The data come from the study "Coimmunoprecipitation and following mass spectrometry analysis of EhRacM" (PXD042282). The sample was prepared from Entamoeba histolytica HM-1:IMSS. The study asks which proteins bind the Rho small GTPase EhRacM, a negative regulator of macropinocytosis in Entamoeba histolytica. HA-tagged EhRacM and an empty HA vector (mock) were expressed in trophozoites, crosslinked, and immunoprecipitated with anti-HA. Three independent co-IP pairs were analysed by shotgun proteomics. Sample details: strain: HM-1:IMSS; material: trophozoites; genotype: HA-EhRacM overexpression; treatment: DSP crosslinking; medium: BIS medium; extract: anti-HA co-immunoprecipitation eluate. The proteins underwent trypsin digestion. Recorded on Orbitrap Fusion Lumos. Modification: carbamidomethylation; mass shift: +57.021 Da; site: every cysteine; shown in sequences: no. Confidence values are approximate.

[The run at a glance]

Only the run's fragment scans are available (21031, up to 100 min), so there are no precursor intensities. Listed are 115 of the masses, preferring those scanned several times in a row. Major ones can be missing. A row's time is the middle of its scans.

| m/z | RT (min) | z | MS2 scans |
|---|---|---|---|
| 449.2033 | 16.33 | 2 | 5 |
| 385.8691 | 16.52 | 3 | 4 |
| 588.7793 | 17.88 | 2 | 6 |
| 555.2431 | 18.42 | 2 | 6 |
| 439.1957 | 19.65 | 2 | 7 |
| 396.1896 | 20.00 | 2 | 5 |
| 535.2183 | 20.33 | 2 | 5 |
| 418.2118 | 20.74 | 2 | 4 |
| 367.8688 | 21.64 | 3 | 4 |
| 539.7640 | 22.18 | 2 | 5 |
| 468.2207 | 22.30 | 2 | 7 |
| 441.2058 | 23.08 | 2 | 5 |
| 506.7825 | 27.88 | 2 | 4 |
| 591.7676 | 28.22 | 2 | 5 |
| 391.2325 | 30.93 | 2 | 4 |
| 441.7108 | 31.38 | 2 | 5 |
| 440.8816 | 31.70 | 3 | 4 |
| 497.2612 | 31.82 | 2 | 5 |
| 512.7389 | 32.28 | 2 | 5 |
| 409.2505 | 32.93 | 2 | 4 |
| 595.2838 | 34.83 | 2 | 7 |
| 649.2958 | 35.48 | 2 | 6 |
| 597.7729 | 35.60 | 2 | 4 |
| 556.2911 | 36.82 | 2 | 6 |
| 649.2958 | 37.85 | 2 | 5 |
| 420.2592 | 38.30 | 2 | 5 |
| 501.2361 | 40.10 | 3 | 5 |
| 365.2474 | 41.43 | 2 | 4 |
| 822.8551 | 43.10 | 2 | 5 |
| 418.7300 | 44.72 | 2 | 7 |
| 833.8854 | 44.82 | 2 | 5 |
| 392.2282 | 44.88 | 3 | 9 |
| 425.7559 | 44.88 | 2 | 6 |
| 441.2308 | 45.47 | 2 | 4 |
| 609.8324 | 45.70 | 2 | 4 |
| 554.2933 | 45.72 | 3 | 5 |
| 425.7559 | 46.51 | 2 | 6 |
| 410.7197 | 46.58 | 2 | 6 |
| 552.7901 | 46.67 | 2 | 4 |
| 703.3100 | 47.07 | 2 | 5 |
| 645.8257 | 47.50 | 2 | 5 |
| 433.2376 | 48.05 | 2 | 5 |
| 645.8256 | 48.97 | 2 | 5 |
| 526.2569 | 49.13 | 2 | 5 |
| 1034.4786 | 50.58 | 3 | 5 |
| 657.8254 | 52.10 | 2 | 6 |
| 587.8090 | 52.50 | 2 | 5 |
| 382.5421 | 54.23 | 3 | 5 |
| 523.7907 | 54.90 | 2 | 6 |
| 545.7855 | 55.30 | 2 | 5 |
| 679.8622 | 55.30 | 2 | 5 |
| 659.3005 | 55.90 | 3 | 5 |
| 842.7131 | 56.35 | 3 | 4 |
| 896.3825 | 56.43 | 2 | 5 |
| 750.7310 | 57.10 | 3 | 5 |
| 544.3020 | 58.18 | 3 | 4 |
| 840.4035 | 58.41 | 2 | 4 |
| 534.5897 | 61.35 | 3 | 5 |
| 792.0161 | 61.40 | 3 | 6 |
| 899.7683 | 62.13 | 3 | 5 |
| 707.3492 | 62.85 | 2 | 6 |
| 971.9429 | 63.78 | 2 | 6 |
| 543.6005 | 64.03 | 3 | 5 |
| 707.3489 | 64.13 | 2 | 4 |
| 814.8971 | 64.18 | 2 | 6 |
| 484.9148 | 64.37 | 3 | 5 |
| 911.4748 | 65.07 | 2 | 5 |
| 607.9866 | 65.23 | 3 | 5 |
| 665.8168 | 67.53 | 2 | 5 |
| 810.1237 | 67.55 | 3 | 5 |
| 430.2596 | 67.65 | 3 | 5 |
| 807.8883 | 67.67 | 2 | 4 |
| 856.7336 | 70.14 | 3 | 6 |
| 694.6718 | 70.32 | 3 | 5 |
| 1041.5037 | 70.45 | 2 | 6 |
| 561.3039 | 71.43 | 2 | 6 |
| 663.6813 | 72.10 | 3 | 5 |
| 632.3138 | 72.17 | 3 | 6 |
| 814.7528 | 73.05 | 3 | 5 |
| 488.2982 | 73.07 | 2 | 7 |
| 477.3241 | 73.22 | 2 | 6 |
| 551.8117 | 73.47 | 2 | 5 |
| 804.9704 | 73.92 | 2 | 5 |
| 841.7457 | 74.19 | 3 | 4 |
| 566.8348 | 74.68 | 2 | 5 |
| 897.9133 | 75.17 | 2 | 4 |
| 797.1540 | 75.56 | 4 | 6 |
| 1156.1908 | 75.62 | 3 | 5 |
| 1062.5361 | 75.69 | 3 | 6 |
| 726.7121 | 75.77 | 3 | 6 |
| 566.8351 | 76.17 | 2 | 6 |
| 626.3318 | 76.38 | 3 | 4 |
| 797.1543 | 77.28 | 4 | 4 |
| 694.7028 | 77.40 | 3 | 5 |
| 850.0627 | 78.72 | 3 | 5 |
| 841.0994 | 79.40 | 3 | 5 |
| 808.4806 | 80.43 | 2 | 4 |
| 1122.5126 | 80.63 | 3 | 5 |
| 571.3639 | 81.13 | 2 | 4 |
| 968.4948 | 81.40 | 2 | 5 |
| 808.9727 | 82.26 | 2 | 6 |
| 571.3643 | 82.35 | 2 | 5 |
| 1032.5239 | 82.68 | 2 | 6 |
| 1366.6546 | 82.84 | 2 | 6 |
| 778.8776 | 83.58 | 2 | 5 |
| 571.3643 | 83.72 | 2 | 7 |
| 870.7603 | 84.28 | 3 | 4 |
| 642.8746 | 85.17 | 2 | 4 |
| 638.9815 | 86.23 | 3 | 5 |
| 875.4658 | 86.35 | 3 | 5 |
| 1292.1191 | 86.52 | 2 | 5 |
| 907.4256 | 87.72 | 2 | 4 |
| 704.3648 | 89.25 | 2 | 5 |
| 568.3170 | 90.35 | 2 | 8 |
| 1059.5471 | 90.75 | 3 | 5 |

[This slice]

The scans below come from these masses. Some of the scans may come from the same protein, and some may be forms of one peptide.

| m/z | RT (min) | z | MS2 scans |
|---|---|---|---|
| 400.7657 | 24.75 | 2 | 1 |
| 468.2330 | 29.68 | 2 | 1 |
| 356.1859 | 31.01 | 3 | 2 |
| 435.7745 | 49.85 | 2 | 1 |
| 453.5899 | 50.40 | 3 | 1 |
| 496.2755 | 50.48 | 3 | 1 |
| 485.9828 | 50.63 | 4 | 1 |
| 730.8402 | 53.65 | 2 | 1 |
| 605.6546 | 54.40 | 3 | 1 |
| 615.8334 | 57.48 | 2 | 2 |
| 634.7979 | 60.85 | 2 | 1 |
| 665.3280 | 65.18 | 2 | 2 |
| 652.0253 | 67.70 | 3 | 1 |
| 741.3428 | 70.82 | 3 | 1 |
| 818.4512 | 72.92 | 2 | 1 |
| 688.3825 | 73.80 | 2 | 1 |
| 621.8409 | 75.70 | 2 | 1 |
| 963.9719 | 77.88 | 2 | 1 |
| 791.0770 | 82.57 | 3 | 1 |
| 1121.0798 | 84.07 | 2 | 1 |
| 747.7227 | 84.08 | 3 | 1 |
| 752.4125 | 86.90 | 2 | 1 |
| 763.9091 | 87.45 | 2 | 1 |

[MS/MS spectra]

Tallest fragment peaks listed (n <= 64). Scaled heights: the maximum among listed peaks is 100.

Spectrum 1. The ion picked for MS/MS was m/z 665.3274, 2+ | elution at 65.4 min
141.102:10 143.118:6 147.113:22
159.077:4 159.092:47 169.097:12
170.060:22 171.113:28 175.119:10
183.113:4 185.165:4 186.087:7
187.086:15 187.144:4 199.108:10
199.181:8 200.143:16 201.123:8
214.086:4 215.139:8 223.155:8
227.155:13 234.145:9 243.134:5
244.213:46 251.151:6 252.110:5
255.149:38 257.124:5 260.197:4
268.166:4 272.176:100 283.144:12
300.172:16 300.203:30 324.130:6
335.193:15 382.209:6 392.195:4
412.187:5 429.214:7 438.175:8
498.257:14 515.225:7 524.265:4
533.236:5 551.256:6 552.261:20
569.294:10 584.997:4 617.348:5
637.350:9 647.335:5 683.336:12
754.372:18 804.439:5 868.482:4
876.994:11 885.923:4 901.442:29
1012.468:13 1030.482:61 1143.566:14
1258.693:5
What each peak is: 147.11 is y1, 234.15 is y2, 335.19 is y3, 498.26 is y4, 569.29 is y5, 683.34 is y6, 754.37 is y7, 901.44 is y8, 1030.48 is y9, 1143.57 is y10, 300.17 is b2, 429.21 is b3, 552.26 is y5-NH3, 1012.47 is y9-H2O, 272.18 is a2, 186.09 is int(AN), 215.14 is int(IE-CO), 243.13 is int(IE), 257.12 is int(ANA), 159.09 is imm(W)
Rank 1: WIEFANAYTSK
Posterior probability: 0.99
Not ruled out: nothing close

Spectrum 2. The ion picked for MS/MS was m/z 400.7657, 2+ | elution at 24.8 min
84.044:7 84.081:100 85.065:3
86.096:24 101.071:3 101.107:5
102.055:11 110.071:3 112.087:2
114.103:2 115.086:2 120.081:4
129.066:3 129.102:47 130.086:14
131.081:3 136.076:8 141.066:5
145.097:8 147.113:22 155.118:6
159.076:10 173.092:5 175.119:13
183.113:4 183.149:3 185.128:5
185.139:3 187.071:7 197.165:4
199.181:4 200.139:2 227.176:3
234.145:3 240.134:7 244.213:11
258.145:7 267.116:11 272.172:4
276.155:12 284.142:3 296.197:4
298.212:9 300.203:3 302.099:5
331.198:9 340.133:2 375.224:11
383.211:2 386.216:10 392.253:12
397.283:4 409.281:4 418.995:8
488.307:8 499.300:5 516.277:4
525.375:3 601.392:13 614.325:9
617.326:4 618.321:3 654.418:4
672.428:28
What each peak is: 147.11 is y1, 276.16 is y2, 375.22 is y3, 488.31 is y4, 601.39 is y5, 672.43 is y6, 200.14 is b2, 525.38 is b5, 654.42 is b6, 129.10 is y1-H2O, 130.09 is y1-NH3, 258.15 is y2-H2O, 183.11 is b2-NH3, 296.20 is b3-NH3, 409.28 is b4-NH3, 101.11 is a1, 392.25 is p-NH3²⁺, 298.21 is int(ALI), 397.28 is int(ALIV), 84.04 is imm(E-H2O), 84.08 is imm(K-NH3), 86.10 is imm(L/I), 102.06 is imm(E)
Rank 1: KALIVEK
Posterior probability: 0.99
Not ruled out: nothing close

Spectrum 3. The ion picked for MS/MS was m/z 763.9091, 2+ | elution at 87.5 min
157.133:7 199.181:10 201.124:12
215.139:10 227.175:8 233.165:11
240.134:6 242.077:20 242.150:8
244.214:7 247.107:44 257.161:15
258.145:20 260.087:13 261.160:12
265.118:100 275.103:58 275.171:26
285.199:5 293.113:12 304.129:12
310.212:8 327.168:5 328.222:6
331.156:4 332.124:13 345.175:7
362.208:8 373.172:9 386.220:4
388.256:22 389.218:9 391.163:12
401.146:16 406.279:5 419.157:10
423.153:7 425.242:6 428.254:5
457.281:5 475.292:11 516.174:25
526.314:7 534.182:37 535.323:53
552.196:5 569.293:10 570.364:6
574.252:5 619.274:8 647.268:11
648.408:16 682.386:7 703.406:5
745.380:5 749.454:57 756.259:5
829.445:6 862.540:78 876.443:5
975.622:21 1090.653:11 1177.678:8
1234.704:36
What each peak is: 275.17 is y2, 388.26 is y3, 535.32 is y4, 648.41 is y5, 749.45 is y6, 862.54 is y7, 975.62 is y8, 1090.65 is y9, 1177.68 is y10, 1234.70 is y11, 293.11 is b2, 552.20 is b5, 257.16 is y2-H2O, 258.15 is y2-NH3, 275.10 is b2-H2O, 332.12 is b3-H2O, 419.16 is b4-H2O, 534.18 is b5-H2O, 647.27 is b6-H2O, 265.12 is a2, 199.18 is int(IL-CO), 215.14 is int(LT), 227.18 is int(IL), 233.17 is int(IF-CO), 242.08 is int(GSD-H2O), 242.15 is int(LQ), 260.09 is int(GSD), 261.16 is int(IF), 310.21 is int(ILT-H2O), 328.22 is int(ILT), 362.21 is int(TIF), 373.17 is int(GSDI), 389.22 is int(FLQ), 423.15 is int(YGSD), 475.29 is int(LTIF)
Rank 1: EYGSDILTIFLQK
Posterior probability: 0.99
Not ruled out: nothing close

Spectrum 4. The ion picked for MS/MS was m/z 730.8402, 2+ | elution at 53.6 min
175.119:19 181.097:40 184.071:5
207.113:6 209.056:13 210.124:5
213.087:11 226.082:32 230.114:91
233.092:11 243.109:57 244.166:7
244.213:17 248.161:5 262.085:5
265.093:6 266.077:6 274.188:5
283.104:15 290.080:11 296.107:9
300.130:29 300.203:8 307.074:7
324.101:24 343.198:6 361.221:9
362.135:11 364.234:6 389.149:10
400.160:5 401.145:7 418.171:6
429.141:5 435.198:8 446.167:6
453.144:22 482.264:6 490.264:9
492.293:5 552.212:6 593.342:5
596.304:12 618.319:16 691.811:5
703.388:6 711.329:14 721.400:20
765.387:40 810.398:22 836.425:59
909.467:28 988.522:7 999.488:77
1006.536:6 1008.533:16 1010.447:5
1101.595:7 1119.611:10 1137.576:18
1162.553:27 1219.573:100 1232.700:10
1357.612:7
What each peak is: 248.16 is y2, 482.26 is y4, 596.30 is y5, 711.33 is y6, 810.40 is y7, 909.47 is y8, 1008.53 is y9, 1137.58 is y10, 324.10 is b2, 453.14 is b3, 552.21 is b4, 296.11 is a2
Rank 1: YCEVVVDNSFTK
Posterior probability: 0.99
Not ruled out: nothing close

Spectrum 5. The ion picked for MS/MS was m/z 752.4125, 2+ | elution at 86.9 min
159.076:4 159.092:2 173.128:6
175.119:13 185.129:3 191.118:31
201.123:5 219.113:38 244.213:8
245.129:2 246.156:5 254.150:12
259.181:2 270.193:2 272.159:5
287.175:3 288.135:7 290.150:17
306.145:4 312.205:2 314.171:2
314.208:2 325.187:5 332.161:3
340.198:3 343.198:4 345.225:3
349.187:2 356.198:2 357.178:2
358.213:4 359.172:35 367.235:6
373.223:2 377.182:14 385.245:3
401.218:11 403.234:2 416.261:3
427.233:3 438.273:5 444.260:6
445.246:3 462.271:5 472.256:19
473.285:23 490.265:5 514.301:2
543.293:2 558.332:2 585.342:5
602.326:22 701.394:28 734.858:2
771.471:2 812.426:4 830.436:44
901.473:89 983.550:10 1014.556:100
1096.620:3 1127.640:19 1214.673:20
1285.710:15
What each peak is: 175.12 is y1, 246.16 is y2, 345.23 is y3, 416.26 is y4, 473.29 is y5, 602.33 is y6, 701.39 is y7, 830.44 is y8, 901.47 is y9, 1014.56 is y10, 1127.64 is y11, 1214.67 is y12, 1285.71 is y13, 219.11 is b2, 290.15 is b3, 377.18 is b4, 490.27 is b5, 812.43 is y8-H2O, 359.17 is b4-H2O, 472.26 is b5-H2O, 585.34 is b6-H2O, 191.12 is a2, 349.19 is a4, 462.27 is a5, 159.08 is int(AS), 173.13 is int(SI-CO), 185.13 is int(LA), 201.12 is int(SI), 254.15 is int(ASI-H2O), 272.16 is int(ASI), 288.14 is int(FAS-H2O), 306.15 is int(FAS), 314.17 is int(LAE), 314.21 is int(SIL), 357.18 is int(VEGA), 385.25 is int(ASIL)
Rank 1: AFASILAEVEGAVAR
Posterior probability: 0.99
Not ruled out: nothing close

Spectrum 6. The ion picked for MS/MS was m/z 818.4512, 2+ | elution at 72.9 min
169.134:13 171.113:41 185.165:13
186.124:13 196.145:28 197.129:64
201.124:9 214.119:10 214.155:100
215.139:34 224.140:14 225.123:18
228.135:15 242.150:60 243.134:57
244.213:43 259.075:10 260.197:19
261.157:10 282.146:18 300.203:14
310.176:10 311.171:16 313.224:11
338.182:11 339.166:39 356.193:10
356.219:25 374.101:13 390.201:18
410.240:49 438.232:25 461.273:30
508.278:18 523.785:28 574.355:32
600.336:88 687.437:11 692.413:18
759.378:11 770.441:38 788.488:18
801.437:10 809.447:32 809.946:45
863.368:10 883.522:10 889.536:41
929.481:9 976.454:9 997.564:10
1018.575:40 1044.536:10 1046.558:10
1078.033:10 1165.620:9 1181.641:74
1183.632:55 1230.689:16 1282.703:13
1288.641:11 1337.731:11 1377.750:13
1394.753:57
What each peak is: 260.20 is y2, 461.27 is y4, 574.36 is y5, 687.44 is y6, 788.49 is y7, 889.54 is y8, 1018.58 is y9, 1181.64 is y10, 1337.73 is y12, 1394.75 is y13, 242.15 is b2, 356.19 is b4, 224.14 is b2-H2O, 225.12 is b2-NH3, 282.15 is b3-NH3, 338.18 is b4-H2O, 339.17 is b4-NH3, 438.23 is b5-NH3, 1044.54 is b10-H2O, 214.16 is a2, 809.45 is p-H2O²⁺, 171.11 is int(IG), 197.13 is int(TI-H2O), 201.12 is int(SL), 214.12 is int(GGV), 215.14 is int(TI), 228.14 is int(IN), 809.95 is p-H2O²⁺+i
Rank 1: QIGGVYETTIINSLK
Posterior probability: 0.99
Not ruled out: nothing close

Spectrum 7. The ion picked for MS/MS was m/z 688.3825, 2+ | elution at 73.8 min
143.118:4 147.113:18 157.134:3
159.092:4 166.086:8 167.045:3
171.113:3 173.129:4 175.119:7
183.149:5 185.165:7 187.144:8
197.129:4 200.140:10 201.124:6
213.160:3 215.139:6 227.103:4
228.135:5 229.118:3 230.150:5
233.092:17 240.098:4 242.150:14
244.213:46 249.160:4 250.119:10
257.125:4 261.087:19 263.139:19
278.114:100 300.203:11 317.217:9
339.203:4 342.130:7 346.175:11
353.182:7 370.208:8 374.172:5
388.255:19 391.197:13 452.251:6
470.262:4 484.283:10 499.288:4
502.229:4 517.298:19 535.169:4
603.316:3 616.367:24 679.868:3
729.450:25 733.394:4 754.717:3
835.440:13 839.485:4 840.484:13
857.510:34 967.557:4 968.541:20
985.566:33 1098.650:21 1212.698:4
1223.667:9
What each peak is: 147.11 is y1, 317.22 is y3, 388.26 is y4, 517.30 is y5, 616.37 is y6, 729.45 is y7, 857.51 is y8, 985.57 is y9, 1098.65 is y10, 1212.70 is y11, 278.11 is b2, 391.20 is b3, 499.29 is y5-H2O, 840.48 is y8-NH3, 967.56 is y9-H2O, 968.54 is y9-NH3, 484.28 is y9-H2O²⁺, 261.09 is b2-NH3, 374.17 is b3-NH3, 502.23 is b4-NH3, 250.12 is a2, 679.87 is p-NH3²⁺, 143.12 is int(GI-CO), 171.11 is int(GI), 185.17 is int(LV-CO), 200.14 is int(NI-CO), 201.12 is int(VE-CO), 213.16 is int(LV), 228.14 is int(NI), 229.12 is int(VE), 242.15 is int(IQ), 257.13 is int(QQ), 370.21 is int(IQQ), 470.26 is int(QLVE)
Rank 1: YNIQQLVEAGIK
Posterior probability: 0.99
Not ruled out: nothing close

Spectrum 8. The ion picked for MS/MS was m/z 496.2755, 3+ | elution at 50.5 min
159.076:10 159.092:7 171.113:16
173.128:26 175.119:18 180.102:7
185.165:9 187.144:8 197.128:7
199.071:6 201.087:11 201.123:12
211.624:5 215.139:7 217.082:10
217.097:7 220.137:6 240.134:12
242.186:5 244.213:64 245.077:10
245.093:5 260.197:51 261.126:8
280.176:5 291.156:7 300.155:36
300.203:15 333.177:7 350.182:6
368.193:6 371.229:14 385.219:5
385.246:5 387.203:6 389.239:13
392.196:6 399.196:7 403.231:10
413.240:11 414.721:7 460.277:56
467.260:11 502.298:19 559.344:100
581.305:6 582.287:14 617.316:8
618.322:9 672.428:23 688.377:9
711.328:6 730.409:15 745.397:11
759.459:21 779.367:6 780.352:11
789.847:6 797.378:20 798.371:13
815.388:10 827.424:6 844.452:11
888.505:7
What each peak is: 260.20 is y2, 389.24 is y3, 460.28 is y4, 559.34 is y5, 280.18 is y5²⁺, 672.43 is y6, 759.46 is y7, 888.51 is y8, 385.22 is b3, 815.39 is b7, 242.19 is y2-H2O, 371.23 is y3-H2O, 240.13 is b2-NH3, 368.19 is b3-NH3, 467.26 is b4-NH3, 581.31 is b5-H2O, 582.29 is b5-NH3, 291.16 is b5-H2O²⁺, 711.33 is b6-NH3, 797.38 is b7-H2O, 399.20 is b7-H2O²⁺, 171.11 is int(VA), 173.13 is int(SI-CO), 199.07 is int(ES-H2O), 201.09 is int(AE), 201.12 is int(SI), 217.08 is int(ES), 245.08 is int(DE), 300.16 is int(VAE), 413.24 is int(IVAE)
Rank 1: QKQVDESIVAEIK
Posterior probability: 0.99
Not ruled out: nothing close

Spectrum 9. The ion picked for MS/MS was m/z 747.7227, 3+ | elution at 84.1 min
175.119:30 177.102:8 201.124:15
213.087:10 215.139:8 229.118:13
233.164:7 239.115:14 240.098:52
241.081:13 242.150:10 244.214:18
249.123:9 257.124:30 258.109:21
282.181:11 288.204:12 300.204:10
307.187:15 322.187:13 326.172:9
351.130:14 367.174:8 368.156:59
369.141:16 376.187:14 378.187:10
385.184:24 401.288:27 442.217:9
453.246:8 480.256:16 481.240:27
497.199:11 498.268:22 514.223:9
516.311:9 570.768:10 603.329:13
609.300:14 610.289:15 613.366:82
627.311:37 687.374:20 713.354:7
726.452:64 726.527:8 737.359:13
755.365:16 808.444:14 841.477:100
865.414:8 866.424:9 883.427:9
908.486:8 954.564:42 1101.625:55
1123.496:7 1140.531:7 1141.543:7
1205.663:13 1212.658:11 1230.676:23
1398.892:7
What each peak is: 175.12 is y1, 288.20 is y2, 401.29 is y3, 516.31 is y4, 613.37 is y5, 307.19 is y5²⁺, 726.45 is y6, 841.48 is y7, 954.56 is y8, 1101.63 is y9, 1230.68 is y10, 257.12 is b2, 385.18 is b3, 498.27 is b4, 627.31 is b5, 755.37 is b6, 883.43 is b7, 1140.53 is b9, 1212.66 is y10-H2O, 239.12 is b2-H2O, 240.10 is b2-NH3, 367.17 is b3-H2O, 368.16 is b3-NH3, 480.26 is b4-H2O, 481.24 is b4-NH3, 609.30 is b5-H2O, 610.29 is b5-NH3, 737.36 is b6-H2O, 865.41 is b7-H2O, 1123.50 is b9-NH3, 201.12 is int(LD-CO), 213.09 is int(PD), 229.12 is int(LD), 242.15 is int(QI), 258.11 is int(EQ), 326.17 is int(DLP), 376.19 is int(FLD), 514.22 is int(EQQQ), 866.42 is b7-H2O+i, 1141.54 is b9+i
Rank 1: QQQIEQQQEFLDLPDILR
Posterior probability: 0.99
Not ruled out: nothing close

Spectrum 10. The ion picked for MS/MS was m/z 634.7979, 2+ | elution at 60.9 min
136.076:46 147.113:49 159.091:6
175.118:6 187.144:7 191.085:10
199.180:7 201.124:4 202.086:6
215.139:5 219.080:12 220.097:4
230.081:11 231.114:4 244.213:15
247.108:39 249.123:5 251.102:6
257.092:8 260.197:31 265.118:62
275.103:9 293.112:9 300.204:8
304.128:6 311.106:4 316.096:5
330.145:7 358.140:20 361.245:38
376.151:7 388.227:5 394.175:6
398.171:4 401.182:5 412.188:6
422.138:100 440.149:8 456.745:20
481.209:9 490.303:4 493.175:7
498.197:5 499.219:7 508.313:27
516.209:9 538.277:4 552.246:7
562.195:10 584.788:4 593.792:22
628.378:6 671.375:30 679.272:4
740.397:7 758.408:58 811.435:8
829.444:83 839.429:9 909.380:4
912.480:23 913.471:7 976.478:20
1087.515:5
What each peak is: 147.11 is y1, 260.20 is y2, 361.25 is y3, 508.31 is y4, 671.38 is y5, 758.41 is y6, 829.44 is y7, 976.48 is y8, 293.11 is b2, 440.15 is b3, 490.30 is y4-H2O, 740.40 is y6-H2O, 811.44 is y7-H2O, 912.48 is y8-CH4SO, 275.10 is b2-H2O, 376.15 is b3-CH4SO, 422.14 is b3-H2O, 493.18 is b4-H2O, 265.12 is a2, 187.14 is int(TL-CO), 191.09 is int(M(+15.99)A-CO), 215.14 is int(TL), 219.08 is int(M(+15.99)A), 231.11 is int(FT-H2O), 249.12 is int(FT), 251.10 is int(SY), 311.11 is int(YM(+15.99)), 394.18 is int(YFT-H2O), 398.17 is int(SYF), 412.19 is int(YFT), 499.22 is int(SYFT), 136.08 is imm(Y)
Rank 1: EYM(+15.99)ASYFTLK
Posterior probability: 0.99
Not ruled out: nothing close

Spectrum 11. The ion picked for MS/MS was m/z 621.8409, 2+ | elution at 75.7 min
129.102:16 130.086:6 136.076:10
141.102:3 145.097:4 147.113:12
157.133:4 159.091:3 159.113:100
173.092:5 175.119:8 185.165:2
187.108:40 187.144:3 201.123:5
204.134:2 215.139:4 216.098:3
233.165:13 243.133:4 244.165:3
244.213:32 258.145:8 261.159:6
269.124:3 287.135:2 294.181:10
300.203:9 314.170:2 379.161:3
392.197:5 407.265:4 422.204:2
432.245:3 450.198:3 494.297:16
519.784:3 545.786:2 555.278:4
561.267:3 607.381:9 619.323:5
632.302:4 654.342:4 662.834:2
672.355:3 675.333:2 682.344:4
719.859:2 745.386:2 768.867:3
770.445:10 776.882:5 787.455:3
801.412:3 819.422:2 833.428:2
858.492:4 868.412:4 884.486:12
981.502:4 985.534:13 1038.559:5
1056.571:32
What each peak is: 147.11 is y1, 294.18 is y2, 407.27 is y3, 494.30 is y4, 607.38 is y5, 770.45 is y6, 884.49 is y7, 985.53 is y8, 1056.57 is y9, 187.11 is b2, 258.15 is b3, 129.10 is y1-H2O, 130.09 is y1-NH3, 1038.56 is y9-H2O, 519.78 is y9-H2O²⁺, 159.11 is a2, 145.10 is int(AT-CO), 173.09 is int(AT), 201.12 is int(LS), 216.10 is int(TN), 233.17 is int(LF-CO), 261.16 is int(LF), 269.12 is int(ATN-H2O), 287.14 is int(ATN), 379.16 is int(TNY), 450.20 is int(ATNY), 136.08 is imm(Y)
Rank 1: SVATNYLSLFK
Posterior probability: 0.99
Not ruled out: nothing close

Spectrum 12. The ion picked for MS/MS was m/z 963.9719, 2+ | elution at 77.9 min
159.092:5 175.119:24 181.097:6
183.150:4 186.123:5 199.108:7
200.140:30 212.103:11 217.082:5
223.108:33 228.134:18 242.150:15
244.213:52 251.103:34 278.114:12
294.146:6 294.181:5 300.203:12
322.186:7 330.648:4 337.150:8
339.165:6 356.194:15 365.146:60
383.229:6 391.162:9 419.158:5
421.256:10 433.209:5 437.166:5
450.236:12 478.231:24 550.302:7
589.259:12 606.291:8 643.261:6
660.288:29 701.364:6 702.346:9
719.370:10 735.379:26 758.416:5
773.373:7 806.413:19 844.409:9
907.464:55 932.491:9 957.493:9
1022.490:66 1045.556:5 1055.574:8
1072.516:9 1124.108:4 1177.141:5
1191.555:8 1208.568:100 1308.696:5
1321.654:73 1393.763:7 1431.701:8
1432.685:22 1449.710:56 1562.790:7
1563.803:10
What each peak is: 175.12 is y1, 322.19 is y2, 421.26 is y3, 550.30 is y4, 735.38 is y6, 806.41 is y7, 907.46 is y8, 1022.49 is y9, 1208.57 is y10, 1321.65 is y11, 1449.71 is y12, 1562.79 is y13, 251.10 is b2, 365.15 is b3, 478.23 is b4, 606.29 is b5, 719.37 is b6, 1191.56 is y10-NH3, 1431.70 is y12-H2O, 1432.69 is y12-NH3, 589.26 is b5-NH3, 701.36 is b6-H2O, 702.35 is b6-NH3, 223.11 is a2, 337.15 is a3, 450.24 is a4, 200.14 is int(NI-CO), 217.08 is int(DT), 228.13 is int(NI), 242.15 is int(IQ), 278.11 is int(YN), 356.19 is int(NIQ), 159.09 is imm(W), 1563.80 is y13+i
Rank 1: SYNIQLWDTAGQEVFR
Posterior probability: 0.99
Not ruled out: nothing close

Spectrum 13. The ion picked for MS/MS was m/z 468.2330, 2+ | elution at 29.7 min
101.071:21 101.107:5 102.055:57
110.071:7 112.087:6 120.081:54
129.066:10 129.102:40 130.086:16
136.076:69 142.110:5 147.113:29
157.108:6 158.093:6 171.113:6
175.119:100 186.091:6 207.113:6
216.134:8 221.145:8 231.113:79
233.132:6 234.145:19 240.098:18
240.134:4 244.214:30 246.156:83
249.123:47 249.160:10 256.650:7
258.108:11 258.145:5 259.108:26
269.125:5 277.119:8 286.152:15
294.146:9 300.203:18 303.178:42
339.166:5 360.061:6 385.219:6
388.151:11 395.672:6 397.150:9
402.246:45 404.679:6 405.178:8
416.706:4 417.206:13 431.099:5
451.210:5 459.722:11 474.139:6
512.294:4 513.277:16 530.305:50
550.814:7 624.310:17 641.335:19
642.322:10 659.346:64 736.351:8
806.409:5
What each peak is: 175.12 is y1, 303.18 is y2, 402.25 is y3, 530.31 is y4, 659.35 is y5, 806.41 is y6, 277.12 is b2, 157.11 is y1-H2O, 158.09 is y1-NH3, 286.15 is y2-NH3, 385.22 is y3-NH3, 512.29 is y4-H2O, 513.28 is y4-NH3, 641.34 is y5-H2O, 642.32 is y5-NH3, 259.11 is b2-H2O, 388.15 is b3-H2O, 102.06 is a1, 249.12 is a2, 459.72 is p-NH3²⁺, 240.10 is int(EQ-H2O), 258.11 is int(EQ), 405.18 is int(FEQ), 101.07 is imm(Q), 112.09 is imm(R-NH3), 120.08 is imm(F)
Rank 1: EFEQVQR
Posterior probability: 0.99
Not ruled out: nothing close

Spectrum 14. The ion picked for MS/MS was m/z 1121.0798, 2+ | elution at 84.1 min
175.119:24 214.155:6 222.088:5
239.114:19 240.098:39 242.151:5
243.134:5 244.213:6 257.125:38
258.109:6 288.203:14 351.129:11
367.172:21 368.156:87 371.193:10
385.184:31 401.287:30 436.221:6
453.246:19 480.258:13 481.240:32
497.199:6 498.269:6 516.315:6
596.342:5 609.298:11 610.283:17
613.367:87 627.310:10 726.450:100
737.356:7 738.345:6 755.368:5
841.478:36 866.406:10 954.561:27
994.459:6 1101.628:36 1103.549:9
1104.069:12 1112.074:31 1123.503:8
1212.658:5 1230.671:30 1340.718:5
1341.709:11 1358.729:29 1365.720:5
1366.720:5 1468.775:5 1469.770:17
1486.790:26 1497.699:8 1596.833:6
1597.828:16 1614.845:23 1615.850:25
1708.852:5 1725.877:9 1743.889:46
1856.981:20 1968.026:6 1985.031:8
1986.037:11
Same neutral mass as scan 9, at another charge and at about the same time. Recurring here: scan 9's y3, y4, y5, y6, y7, y8, y9 and y10.
What each peak is: 175.12 is y1, 288.20 is y2, 401.29 is y3, 516.32 is y4, 613.37 is y5, 726.45 is y6, 841.48 is y7, 954.56 is y8, 1101.63 is y9, 1230.67 is y10, 1358.73 is y11, 1486.79 is y12, 1614.85 is y13, 1743.89 is y14, 1856.98 is y15, 1985.03 is y16, 257.13 is b2, 385.18 is b3, 498.27 is b4, 627.31 is b5, 755.37 is b6, 596.34 is y5-NH3, 1212.66 is y10-H2O, 1340.72 is y11-H2O, 1341.71 is y11-NH3, 1468.78 is y12-H2O, 1469.77 is y12-NH3, 1596.83 is y13-H2O, 1597.83 is y13-NH3, 239.11 is b2-H2O, 240.10 is b2-NH3, 367.17 is b3-H2O, 368.16 is b3-NH3, 480.26 is b4-H2O, 481.24 is b4-NH3, 609.30 is b5-H2O, 610.28 is b5-NH3, 737.36 is b6-H2O, 738.35 is b6-NH3, 866.41 is b7-NH3, 994.46 is b8-NH3, 1123.50 is b9-NH3, 1497.70 is b12-H2O, 1112.07 is p-H2O²⁺, 214.16 is int(QI-CO), 242.15 is int(QI), 243.13 is int(IE), 258.11 is int(EQ), 371.19 is int(QIE), 1615.85 is y13+i, 1986.04 is y16+i
Rank 1: QQQIEQQQEFLDLPDILR
Posterior probability: 0.99
Not ruled out: nothing close

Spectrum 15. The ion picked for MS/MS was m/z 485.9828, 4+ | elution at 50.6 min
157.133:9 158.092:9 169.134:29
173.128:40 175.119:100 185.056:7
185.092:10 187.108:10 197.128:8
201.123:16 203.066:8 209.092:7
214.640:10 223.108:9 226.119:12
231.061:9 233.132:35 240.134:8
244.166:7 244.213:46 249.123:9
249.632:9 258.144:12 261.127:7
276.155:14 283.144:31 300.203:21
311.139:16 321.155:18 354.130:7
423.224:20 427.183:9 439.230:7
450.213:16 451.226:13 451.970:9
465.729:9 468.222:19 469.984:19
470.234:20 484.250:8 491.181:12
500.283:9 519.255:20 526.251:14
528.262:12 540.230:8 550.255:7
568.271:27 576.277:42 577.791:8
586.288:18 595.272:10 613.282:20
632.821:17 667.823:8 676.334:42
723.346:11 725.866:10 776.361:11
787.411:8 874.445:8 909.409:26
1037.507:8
What each peak is: 276.16 is y2, 423.22 is y3, 586.29 is y4, 723.35 is y5, 909.41 is y7, 1037.51 is y8, 519.26 is y8²⁺, 576.28 is y9²⁺, 632.82 is y10²⁺, 676.33 is y11²⁺, 451.23 is y11³⁺, 725.87 is y12²⁺, 484.25 is y12³⁺, 261.13 is b2, 491.18 is b4, 258.14 is y2-H2O, 568.27 is y4-H2O, 667.82 is y11-NH3²⁺, 197.13 is b2-CH4SO, 427.18 is b4-CH4SO, 526.25 is b5-CH4SO, 613.28 is b6-CH4SO, 233.13 is a2, 469.98 is p-CH4SO⁴⁺, 470.23 is p-CH4SO⁴⁺+i
Rank 1: M(+15.99)IDDVSINKGEHYFEK
Posterior probability: 0.99
Not ruled out: nothing close

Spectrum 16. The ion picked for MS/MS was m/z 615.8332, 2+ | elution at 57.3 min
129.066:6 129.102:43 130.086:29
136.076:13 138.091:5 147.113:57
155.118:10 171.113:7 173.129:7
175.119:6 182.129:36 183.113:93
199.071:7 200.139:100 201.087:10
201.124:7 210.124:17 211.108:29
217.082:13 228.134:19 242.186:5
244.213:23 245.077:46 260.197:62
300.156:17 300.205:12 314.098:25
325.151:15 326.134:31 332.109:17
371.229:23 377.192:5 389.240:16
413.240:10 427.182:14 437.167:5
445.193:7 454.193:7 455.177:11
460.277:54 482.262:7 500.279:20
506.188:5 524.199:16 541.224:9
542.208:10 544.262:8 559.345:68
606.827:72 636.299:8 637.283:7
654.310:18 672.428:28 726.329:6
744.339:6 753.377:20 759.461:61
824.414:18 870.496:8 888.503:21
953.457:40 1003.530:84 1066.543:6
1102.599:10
Compared with scan 8, the neutral mass is about 256.15 Da lighter. Recurring here: scan 8's y2, y3, y4, y5, y6, y7 and y8.
What each peak is: 147.11 is y1, 260.20 is y2, 389.24 is y3, 460.28 is y4, 559.35 is y5, 672.43 is y6, 759.46 is y7, 888.50 is y8, 1003.53 is y9, 1102.60 is y10, 228.13 is b2, 129.10 is y1-H2O, 130.09 is y1-NH3, 242.19 is y2-H2O, 371.23 is y3-H2O, 870.50 is y8-H2O, 210.12 is b2-H2O, 211.11 is b2-NH3, 325.15 is b3-H2O, 326.13 is b3-NH3, 454.19 is b4-H2O, 455.18 is b4-NH3, 541.22 is b5-H2O, 542.21 is b5-NH3, 654.31 is b6-H2O, 753.38 is b7-H2O, 824.41 is b8-H2O, 953.46 is b9-H2O, 1066.54 is b10-H2O, 200.14 is a2, 606.83 is p-H2O²⁺, 171.11 is int(VA), 173.13 is int(SI-CO), 183.11 is int(SI-H2O), 199.07 is int(ES-H2O), 201.09 is int(AE), 201.12 is int(SI), 217.08 is int(ES), 245.08 is int(DE), 300.16 is int(VAE), 314.10 is int(DES-H2O), 332.11 is int(DES), 413.24 is int(IVAE), 445.19 is int(DESI)
Rank 1: QVDESIVAEIK
Posterior probability: 0.99
Not ruled out: nothing close

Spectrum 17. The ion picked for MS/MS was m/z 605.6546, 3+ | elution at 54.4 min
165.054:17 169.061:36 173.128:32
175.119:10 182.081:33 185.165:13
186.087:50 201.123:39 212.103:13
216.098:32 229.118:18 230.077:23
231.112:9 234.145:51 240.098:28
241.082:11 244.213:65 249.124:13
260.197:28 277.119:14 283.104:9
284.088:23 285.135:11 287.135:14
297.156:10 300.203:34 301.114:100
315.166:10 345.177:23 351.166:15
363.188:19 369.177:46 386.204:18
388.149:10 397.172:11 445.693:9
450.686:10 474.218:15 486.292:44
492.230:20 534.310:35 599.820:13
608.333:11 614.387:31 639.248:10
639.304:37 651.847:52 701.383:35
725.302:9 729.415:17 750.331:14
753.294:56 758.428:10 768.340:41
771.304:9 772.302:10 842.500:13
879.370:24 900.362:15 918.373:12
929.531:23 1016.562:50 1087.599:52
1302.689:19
What each peak is: 260.20 is y2, 486.29 is y4, 614.39 is y5, 729.42 is y6, 842.50 is y7, 929.53 is y8, 1016.56 is y9, 1087.60 is y10, 608.33 is y11²⁺, 1302.69 is y12, 651.85 is y12²⁺, 701.38 is y13²⁺, 186.09 is b2, 301.11 is b3, 599.82 is y11-NH3²⁺, 169.06 is b2-NH3, 283.10 is b3-H2O, 284.09 is b3-NH3, 397.17 is b4-NH3, 287.14 is int(SQA), 297.16 is int(VSQ-H2O), 315.17 is int(VSQ), 386.20 is int(VSQA)
Rank 1: ANDIVSQASSLDKPELK
Posterior probability: 0.99
Not ruled out: nothing close
Likely interfering peptide: EQFHDNFQEFEESK, charge 3, m/z 605.26; its peaks: 234.15 is y2, 363.19 is y3, 492.23 is y4, 768.34 is y6, 771.30 is b6, 918.37 is b7

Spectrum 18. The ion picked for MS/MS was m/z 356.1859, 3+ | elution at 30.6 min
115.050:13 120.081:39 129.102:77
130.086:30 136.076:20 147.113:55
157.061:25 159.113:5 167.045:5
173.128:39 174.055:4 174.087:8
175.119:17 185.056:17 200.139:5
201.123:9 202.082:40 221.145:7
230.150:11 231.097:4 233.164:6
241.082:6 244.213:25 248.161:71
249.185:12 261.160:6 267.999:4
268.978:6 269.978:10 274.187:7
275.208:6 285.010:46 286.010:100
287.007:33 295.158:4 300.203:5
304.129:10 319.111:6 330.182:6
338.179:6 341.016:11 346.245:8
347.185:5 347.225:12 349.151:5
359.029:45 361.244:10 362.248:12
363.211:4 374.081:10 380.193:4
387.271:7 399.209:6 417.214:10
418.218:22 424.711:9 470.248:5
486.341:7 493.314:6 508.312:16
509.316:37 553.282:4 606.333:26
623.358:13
What each peak is: 147.11 is y1, 275.21 is y2, 346.25 is y3, 493.31 is y4, 201.12 is b2, 129.10 is y1-H2O, 130.09 is y1-NH3, 424.71 is y7-H2O²⁺, 173.13 is a2, 120.08 is imm(F)
Rank 1: TVEEDFAKK
Posterior probability: 0.98
Not ruled out: nothing close

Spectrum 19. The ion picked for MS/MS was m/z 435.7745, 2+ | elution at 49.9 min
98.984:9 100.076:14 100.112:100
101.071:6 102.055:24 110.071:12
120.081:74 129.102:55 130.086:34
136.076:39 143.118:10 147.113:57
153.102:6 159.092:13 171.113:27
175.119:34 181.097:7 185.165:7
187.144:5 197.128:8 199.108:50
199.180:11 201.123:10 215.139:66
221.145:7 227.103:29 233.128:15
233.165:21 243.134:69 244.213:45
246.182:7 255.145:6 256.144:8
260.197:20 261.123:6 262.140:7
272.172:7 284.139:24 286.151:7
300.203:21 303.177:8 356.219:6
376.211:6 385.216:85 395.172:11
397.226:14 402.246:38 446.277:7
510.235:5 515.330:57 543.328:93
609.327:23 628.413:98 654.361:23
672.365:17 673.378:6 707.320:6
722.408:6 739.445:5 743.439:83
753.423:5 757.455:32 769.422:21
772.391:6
What each peak is: 175.12 is y1, 303.18 is y2, 402.25 is y3, 515.33 is y4, 628.41 is y5, 757.46 is y6, 243.13 is b2, 356.22 is b3, 286.15 is y2-NH3, 385.22 is y3-NH3, 739.45 is y6-H2O, 215.14 is a2, 101.07 is imm(Q), 102.06 is imm(E)
Rank 1: LEIIVQR
Posterior probability: 0.99
Not ruled out: nothing close

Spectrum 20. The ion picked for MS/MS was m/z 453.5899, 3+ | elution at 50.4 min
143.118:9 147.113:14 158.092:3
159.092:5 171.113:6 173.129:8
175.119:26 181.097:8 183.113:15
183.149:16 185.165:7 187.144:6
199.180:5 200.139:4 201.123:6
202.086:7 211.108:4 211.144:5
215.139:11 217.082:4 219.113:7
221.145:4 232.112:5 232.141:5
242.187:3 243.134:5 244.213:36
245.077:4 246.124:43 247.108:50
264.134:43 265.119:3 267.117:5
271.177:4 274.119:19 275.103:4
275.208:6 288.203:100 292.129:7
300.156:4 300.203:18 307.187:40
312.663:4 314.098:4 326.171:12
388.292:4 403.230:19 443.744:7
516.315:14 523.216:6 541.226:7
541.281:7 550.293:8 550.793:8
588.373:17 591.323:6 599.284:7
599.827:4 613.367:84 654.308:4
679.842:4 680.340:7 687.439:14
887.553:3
Against scan 16, the neutral mass is about 128.10 Da heavier. Recurring here: that scan's y1. Shifted by that mass: scan 16's y2 to 388.29 (y3 here), y4 to 588.37 (y5 here), y5 to 687.44 (y6 here), y7 to 887.55 (y8 here).
What each peak is: 147.11 is y1, 275.21 is y2, 388.29 is y3, 588.37 is y5, 687.44 is y6, 887.55 is y8, 211.11 is b2-NH3, 541.23 is b5-H2O, 654.31 is b6-H2O, 200.14 is a2
Rank 1: QVDESIVAEIKK
Posterior probability: 0.90
Not ruled out: nothing close

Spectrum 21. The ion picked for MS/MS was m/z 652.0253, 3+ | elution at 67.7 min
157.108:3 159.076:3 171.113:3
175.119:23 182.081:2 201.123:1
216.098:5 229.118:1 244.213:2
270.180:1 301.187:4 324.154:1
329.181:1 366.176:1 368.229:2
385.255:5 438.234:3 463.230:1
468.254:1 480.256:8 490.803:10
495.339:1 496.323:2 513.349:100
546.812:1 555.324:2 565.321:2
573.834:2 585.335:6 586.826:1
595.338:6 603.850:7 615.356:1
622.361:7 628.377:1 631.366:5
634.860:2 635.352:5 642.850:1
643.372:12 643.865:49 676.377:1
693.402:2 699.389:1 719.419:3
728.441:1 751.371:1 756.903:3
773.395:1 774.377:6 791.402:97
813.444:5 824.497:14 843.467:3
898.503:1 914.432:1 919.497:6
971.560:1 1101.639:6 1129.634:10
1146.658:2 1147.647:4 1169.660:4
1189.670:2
What each peak is: 175.12 is y1, 615.36 is y5, 728.44 is y6, 843.47 is y7, 971.56 is y8, 1169.66 is y10, 585.34 is y10²⁺, 642.85 is y11²⁺, 699.39 is y12²⁺, 756.90 is y13²⁺, 813.44 is y14²⁺, 898.50 is y16²⁺, 159.08 is b2, 216.10 is b3, 329.18 is b4, 157.11 is y1-H2O, 301.19 is a4
Rank 1: TGGIIDLDPTKDINVVQR
Posterior probability: 0.90
Not ruled out: nothing close

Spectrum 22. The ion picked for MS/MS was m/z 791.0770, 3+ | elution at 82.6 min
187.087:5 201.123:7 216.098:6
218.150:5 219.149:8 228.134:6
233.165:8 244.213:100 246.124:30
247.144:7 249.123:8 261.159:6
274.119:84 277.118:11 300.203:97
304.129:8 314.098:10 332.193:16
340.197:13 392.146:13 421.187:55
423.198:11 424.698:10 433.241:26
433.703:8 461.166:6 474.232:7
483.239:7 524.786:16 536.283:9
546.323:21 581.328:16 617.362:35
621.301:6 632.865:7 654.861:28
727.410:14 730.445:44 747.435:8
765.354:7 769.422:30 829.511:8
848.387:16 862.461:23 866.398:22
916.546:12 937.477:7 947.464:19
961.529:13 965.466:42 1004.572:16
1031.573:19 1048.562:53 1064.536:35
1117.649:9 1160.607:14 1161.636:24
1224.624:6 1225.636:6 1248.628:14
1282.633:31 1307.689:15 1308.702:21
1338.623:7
What each peak is: 218.15 is y2, 332.19 is y3, 433.24 is y4, 546.32 is y5, 617.36 is y6, 730.45 is y7, 829.51 is y8, 916.55 is y9, 1031.57 is y10, 1160.61 is y11, 1307.69 is y12, 423.20 is b4, 536.28 is b5, 765.35 is b7, 866.40 is b8, 433.70 is b8²⁺, 965.47 is b9, 483.24 is b9²⁺, 1064.54 is b10, 201.12 is y2-NH3, 848.39 is b8-H2O, 424.70 is b8-H2O²⁺, 947.46 is b9-H2O, 474.23 is b9-H2O²⁺, 937.48 is a9, 392.15 is int(FED), 1308.70 is y12+i
Rank 1: LGHDINDTVVFEDSVLALTNAK
Posterior probability: 0.99
Not ruled out: nothing close

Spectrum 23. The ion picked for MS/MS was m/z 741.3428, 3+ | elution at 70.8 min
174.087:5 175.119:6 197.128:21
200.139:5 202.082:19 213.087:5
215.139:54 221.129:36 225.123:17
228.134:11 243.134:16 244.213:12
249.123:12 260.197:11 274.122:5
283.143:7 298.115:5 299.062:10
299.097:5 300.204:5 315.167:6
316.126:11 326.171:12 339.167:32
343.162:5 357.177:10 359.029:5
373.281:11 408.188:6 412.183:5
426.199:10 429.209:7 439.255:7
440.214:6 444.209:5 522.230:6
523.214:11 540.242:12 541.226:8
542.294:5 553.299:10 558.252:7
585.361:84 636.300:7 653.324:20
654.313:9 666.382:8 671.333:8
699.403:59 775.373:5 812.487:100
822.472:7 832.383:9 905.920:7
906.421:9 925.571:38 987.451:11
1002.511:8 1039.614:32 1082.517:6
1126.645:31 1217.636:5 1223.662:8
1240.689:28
What each peak is: 175.12 is y1, 1002.51 is y8, 1217.64 is y10, 832.38 is y14²⁺, 905.92 is y15²⁺, 987.45 is y16²⁺, 249.12 is b2, 412.18 is b3, 221.13 is a2, 906.42 is y15²⁺+i
Rank 1: TFYFDSDESKDDLIELER
Posterior probability: 0.90
Not ruled out: nothing close
Likely interfering peptide: ELNSNILNPDLLK, charge 2, m/z 741.91; its peaks: 243.13 is b2, 260.20 is y2, 357.18 is b3, 373.28 is y3, 444.21 is b4, 558.25 is b5, 585.36 is y5, 671.33 is b6, 699.40 is y6, 812.49 is y7, 925.57 is y8, 1039.61 is y9, 1126.65 is y10, 1240.69 is y11

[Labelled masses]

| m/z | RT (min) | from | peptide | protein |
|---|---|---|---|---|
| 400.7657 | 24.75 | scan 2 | KALIVEK | RPL6 |
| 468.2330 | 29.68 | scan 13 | EFEQVQR | Rab family GTPase (A0A8U0WPX8) |
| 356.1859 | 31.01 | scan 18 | TVEEDFAKK | RPL6 |
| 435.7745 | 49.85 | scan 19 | LEIIVQR | Phosphotransferase (A0A8U0WP47) |
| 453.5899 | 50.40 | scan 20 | QVDESIVAEIKK | RPL6 |
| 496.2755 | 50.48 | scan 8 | QKQVDESIVAEIK | RPL6 |
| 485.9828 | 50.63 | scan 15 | M(+15.99)IDDVSINKGEHYFEK | Phosphotransferase (A0A8U0WP47) |
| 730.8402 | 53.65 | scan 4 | YCEVVVDNSFTK | Vacuolar protein sorting-associated protein 51 homolog (B1N351) |
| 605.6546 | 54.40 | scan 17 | ANDIVSQASSLDKPELK | Vacuolar protein sorting-associated protein 51 homolog (B1N351) |
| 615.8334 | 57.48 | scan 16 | QVDESIVAEIK | RPL6 |
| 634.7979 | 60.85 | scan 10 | EYM(+15.99)ASYFTLK | RPL6 |
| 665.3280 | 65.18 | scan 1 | WIEFANAYTSK | Vacuolar protein sorting-associated protein 51 homolog (B1N351) |
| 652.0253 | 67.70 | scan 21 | TGGIIDLDPTKDINVVQR | Rab family GTPase (A0A8U0WPX8) |
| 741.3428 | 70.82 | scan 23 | TFYFDSDESKDDLIELER | Vacuolar protein sorting-associated protein 51 homolog (B1N351) |
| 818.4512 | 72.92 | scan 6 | QIGGVYETTIINSLK | Vacuolar protein sorting-associated protein 51 homolog (B1N351) |
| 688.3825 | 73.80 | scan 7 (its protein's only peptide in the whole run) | YNIQQLVEAGIK | Mob1/phocein family protein (C4LZZ1) (rests on one peptide) |
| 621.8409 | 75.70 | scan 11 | SVATNYLSLFK | HAD hydrolase, family IA, variant 3 (C4LU14) |
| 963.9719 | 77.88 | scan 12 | SYNIQLWDTAGQEVFR | Rab family GTPase (A0A8U0WPX8) |
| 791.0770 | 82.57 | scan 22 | LGHDINDTVVFEDSVLALTNAK | HAD hydrolase, family IA, variant 3 (C4LU14) |
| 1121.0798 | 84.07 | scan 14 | QQQIEQQQEFLDLPDILR | Vacuolar protein sorting-associated protein 51 homolog (B1N351) |
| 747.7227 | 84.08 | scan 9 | QQQIEQQQEFLDLPDILR | Vacuolar protein sorting-associated protein 51 homolog (B1N351) |
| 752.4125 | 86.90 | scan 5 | AFASILAEVEGAVAR | Vacuolar protein sorting-associated protein 51 homolog (B1N351) |
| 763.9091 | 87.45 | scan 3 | EYGSDILTIFLQK | Vacuolar protein sorting-associated protein 51 homolog (B1N351) |

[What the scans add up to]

- Scans 1, 3, 4, 5, 6, 9, 14, 17 and 23: 8 peptides of Vacuolar protein sorting-associated protein 51 homolog (EHI_124320, B1N351). These scans cover residues 103-120, 128-138, 150-164, 211-222, 282-298, 398-425 and 551-568 of its 666 residues.
- Scans 2, 8, 10, 16, 18 and 20: 6 peptides of Large ribosomal subunit protein eL6 (RPL6, O15595). These scans cover residues 145-153, 159-179 and 185-194 of its 204 residues.
- Scans 11 and 22: 2 peptides of HAD hydrolase, family IA, variant 3 (EHI_068210, C4LU14). These scans cover residues 51-61 and 157-178 of its 213 residues.
- Scans 12, 13 and 21: 3 peptides of Rab family GTPase (EHI_082550, A0A8U0WPX8). These scans cover residues 55-70, 104-110 and 173-190 of its 233 residues.
- Scans 15 and 19: 2 peptides of Phosphotransferase (EHI_098560, A0A8U0WP47). These scans cover residues 15-21 and 253-268 of its 445 residues.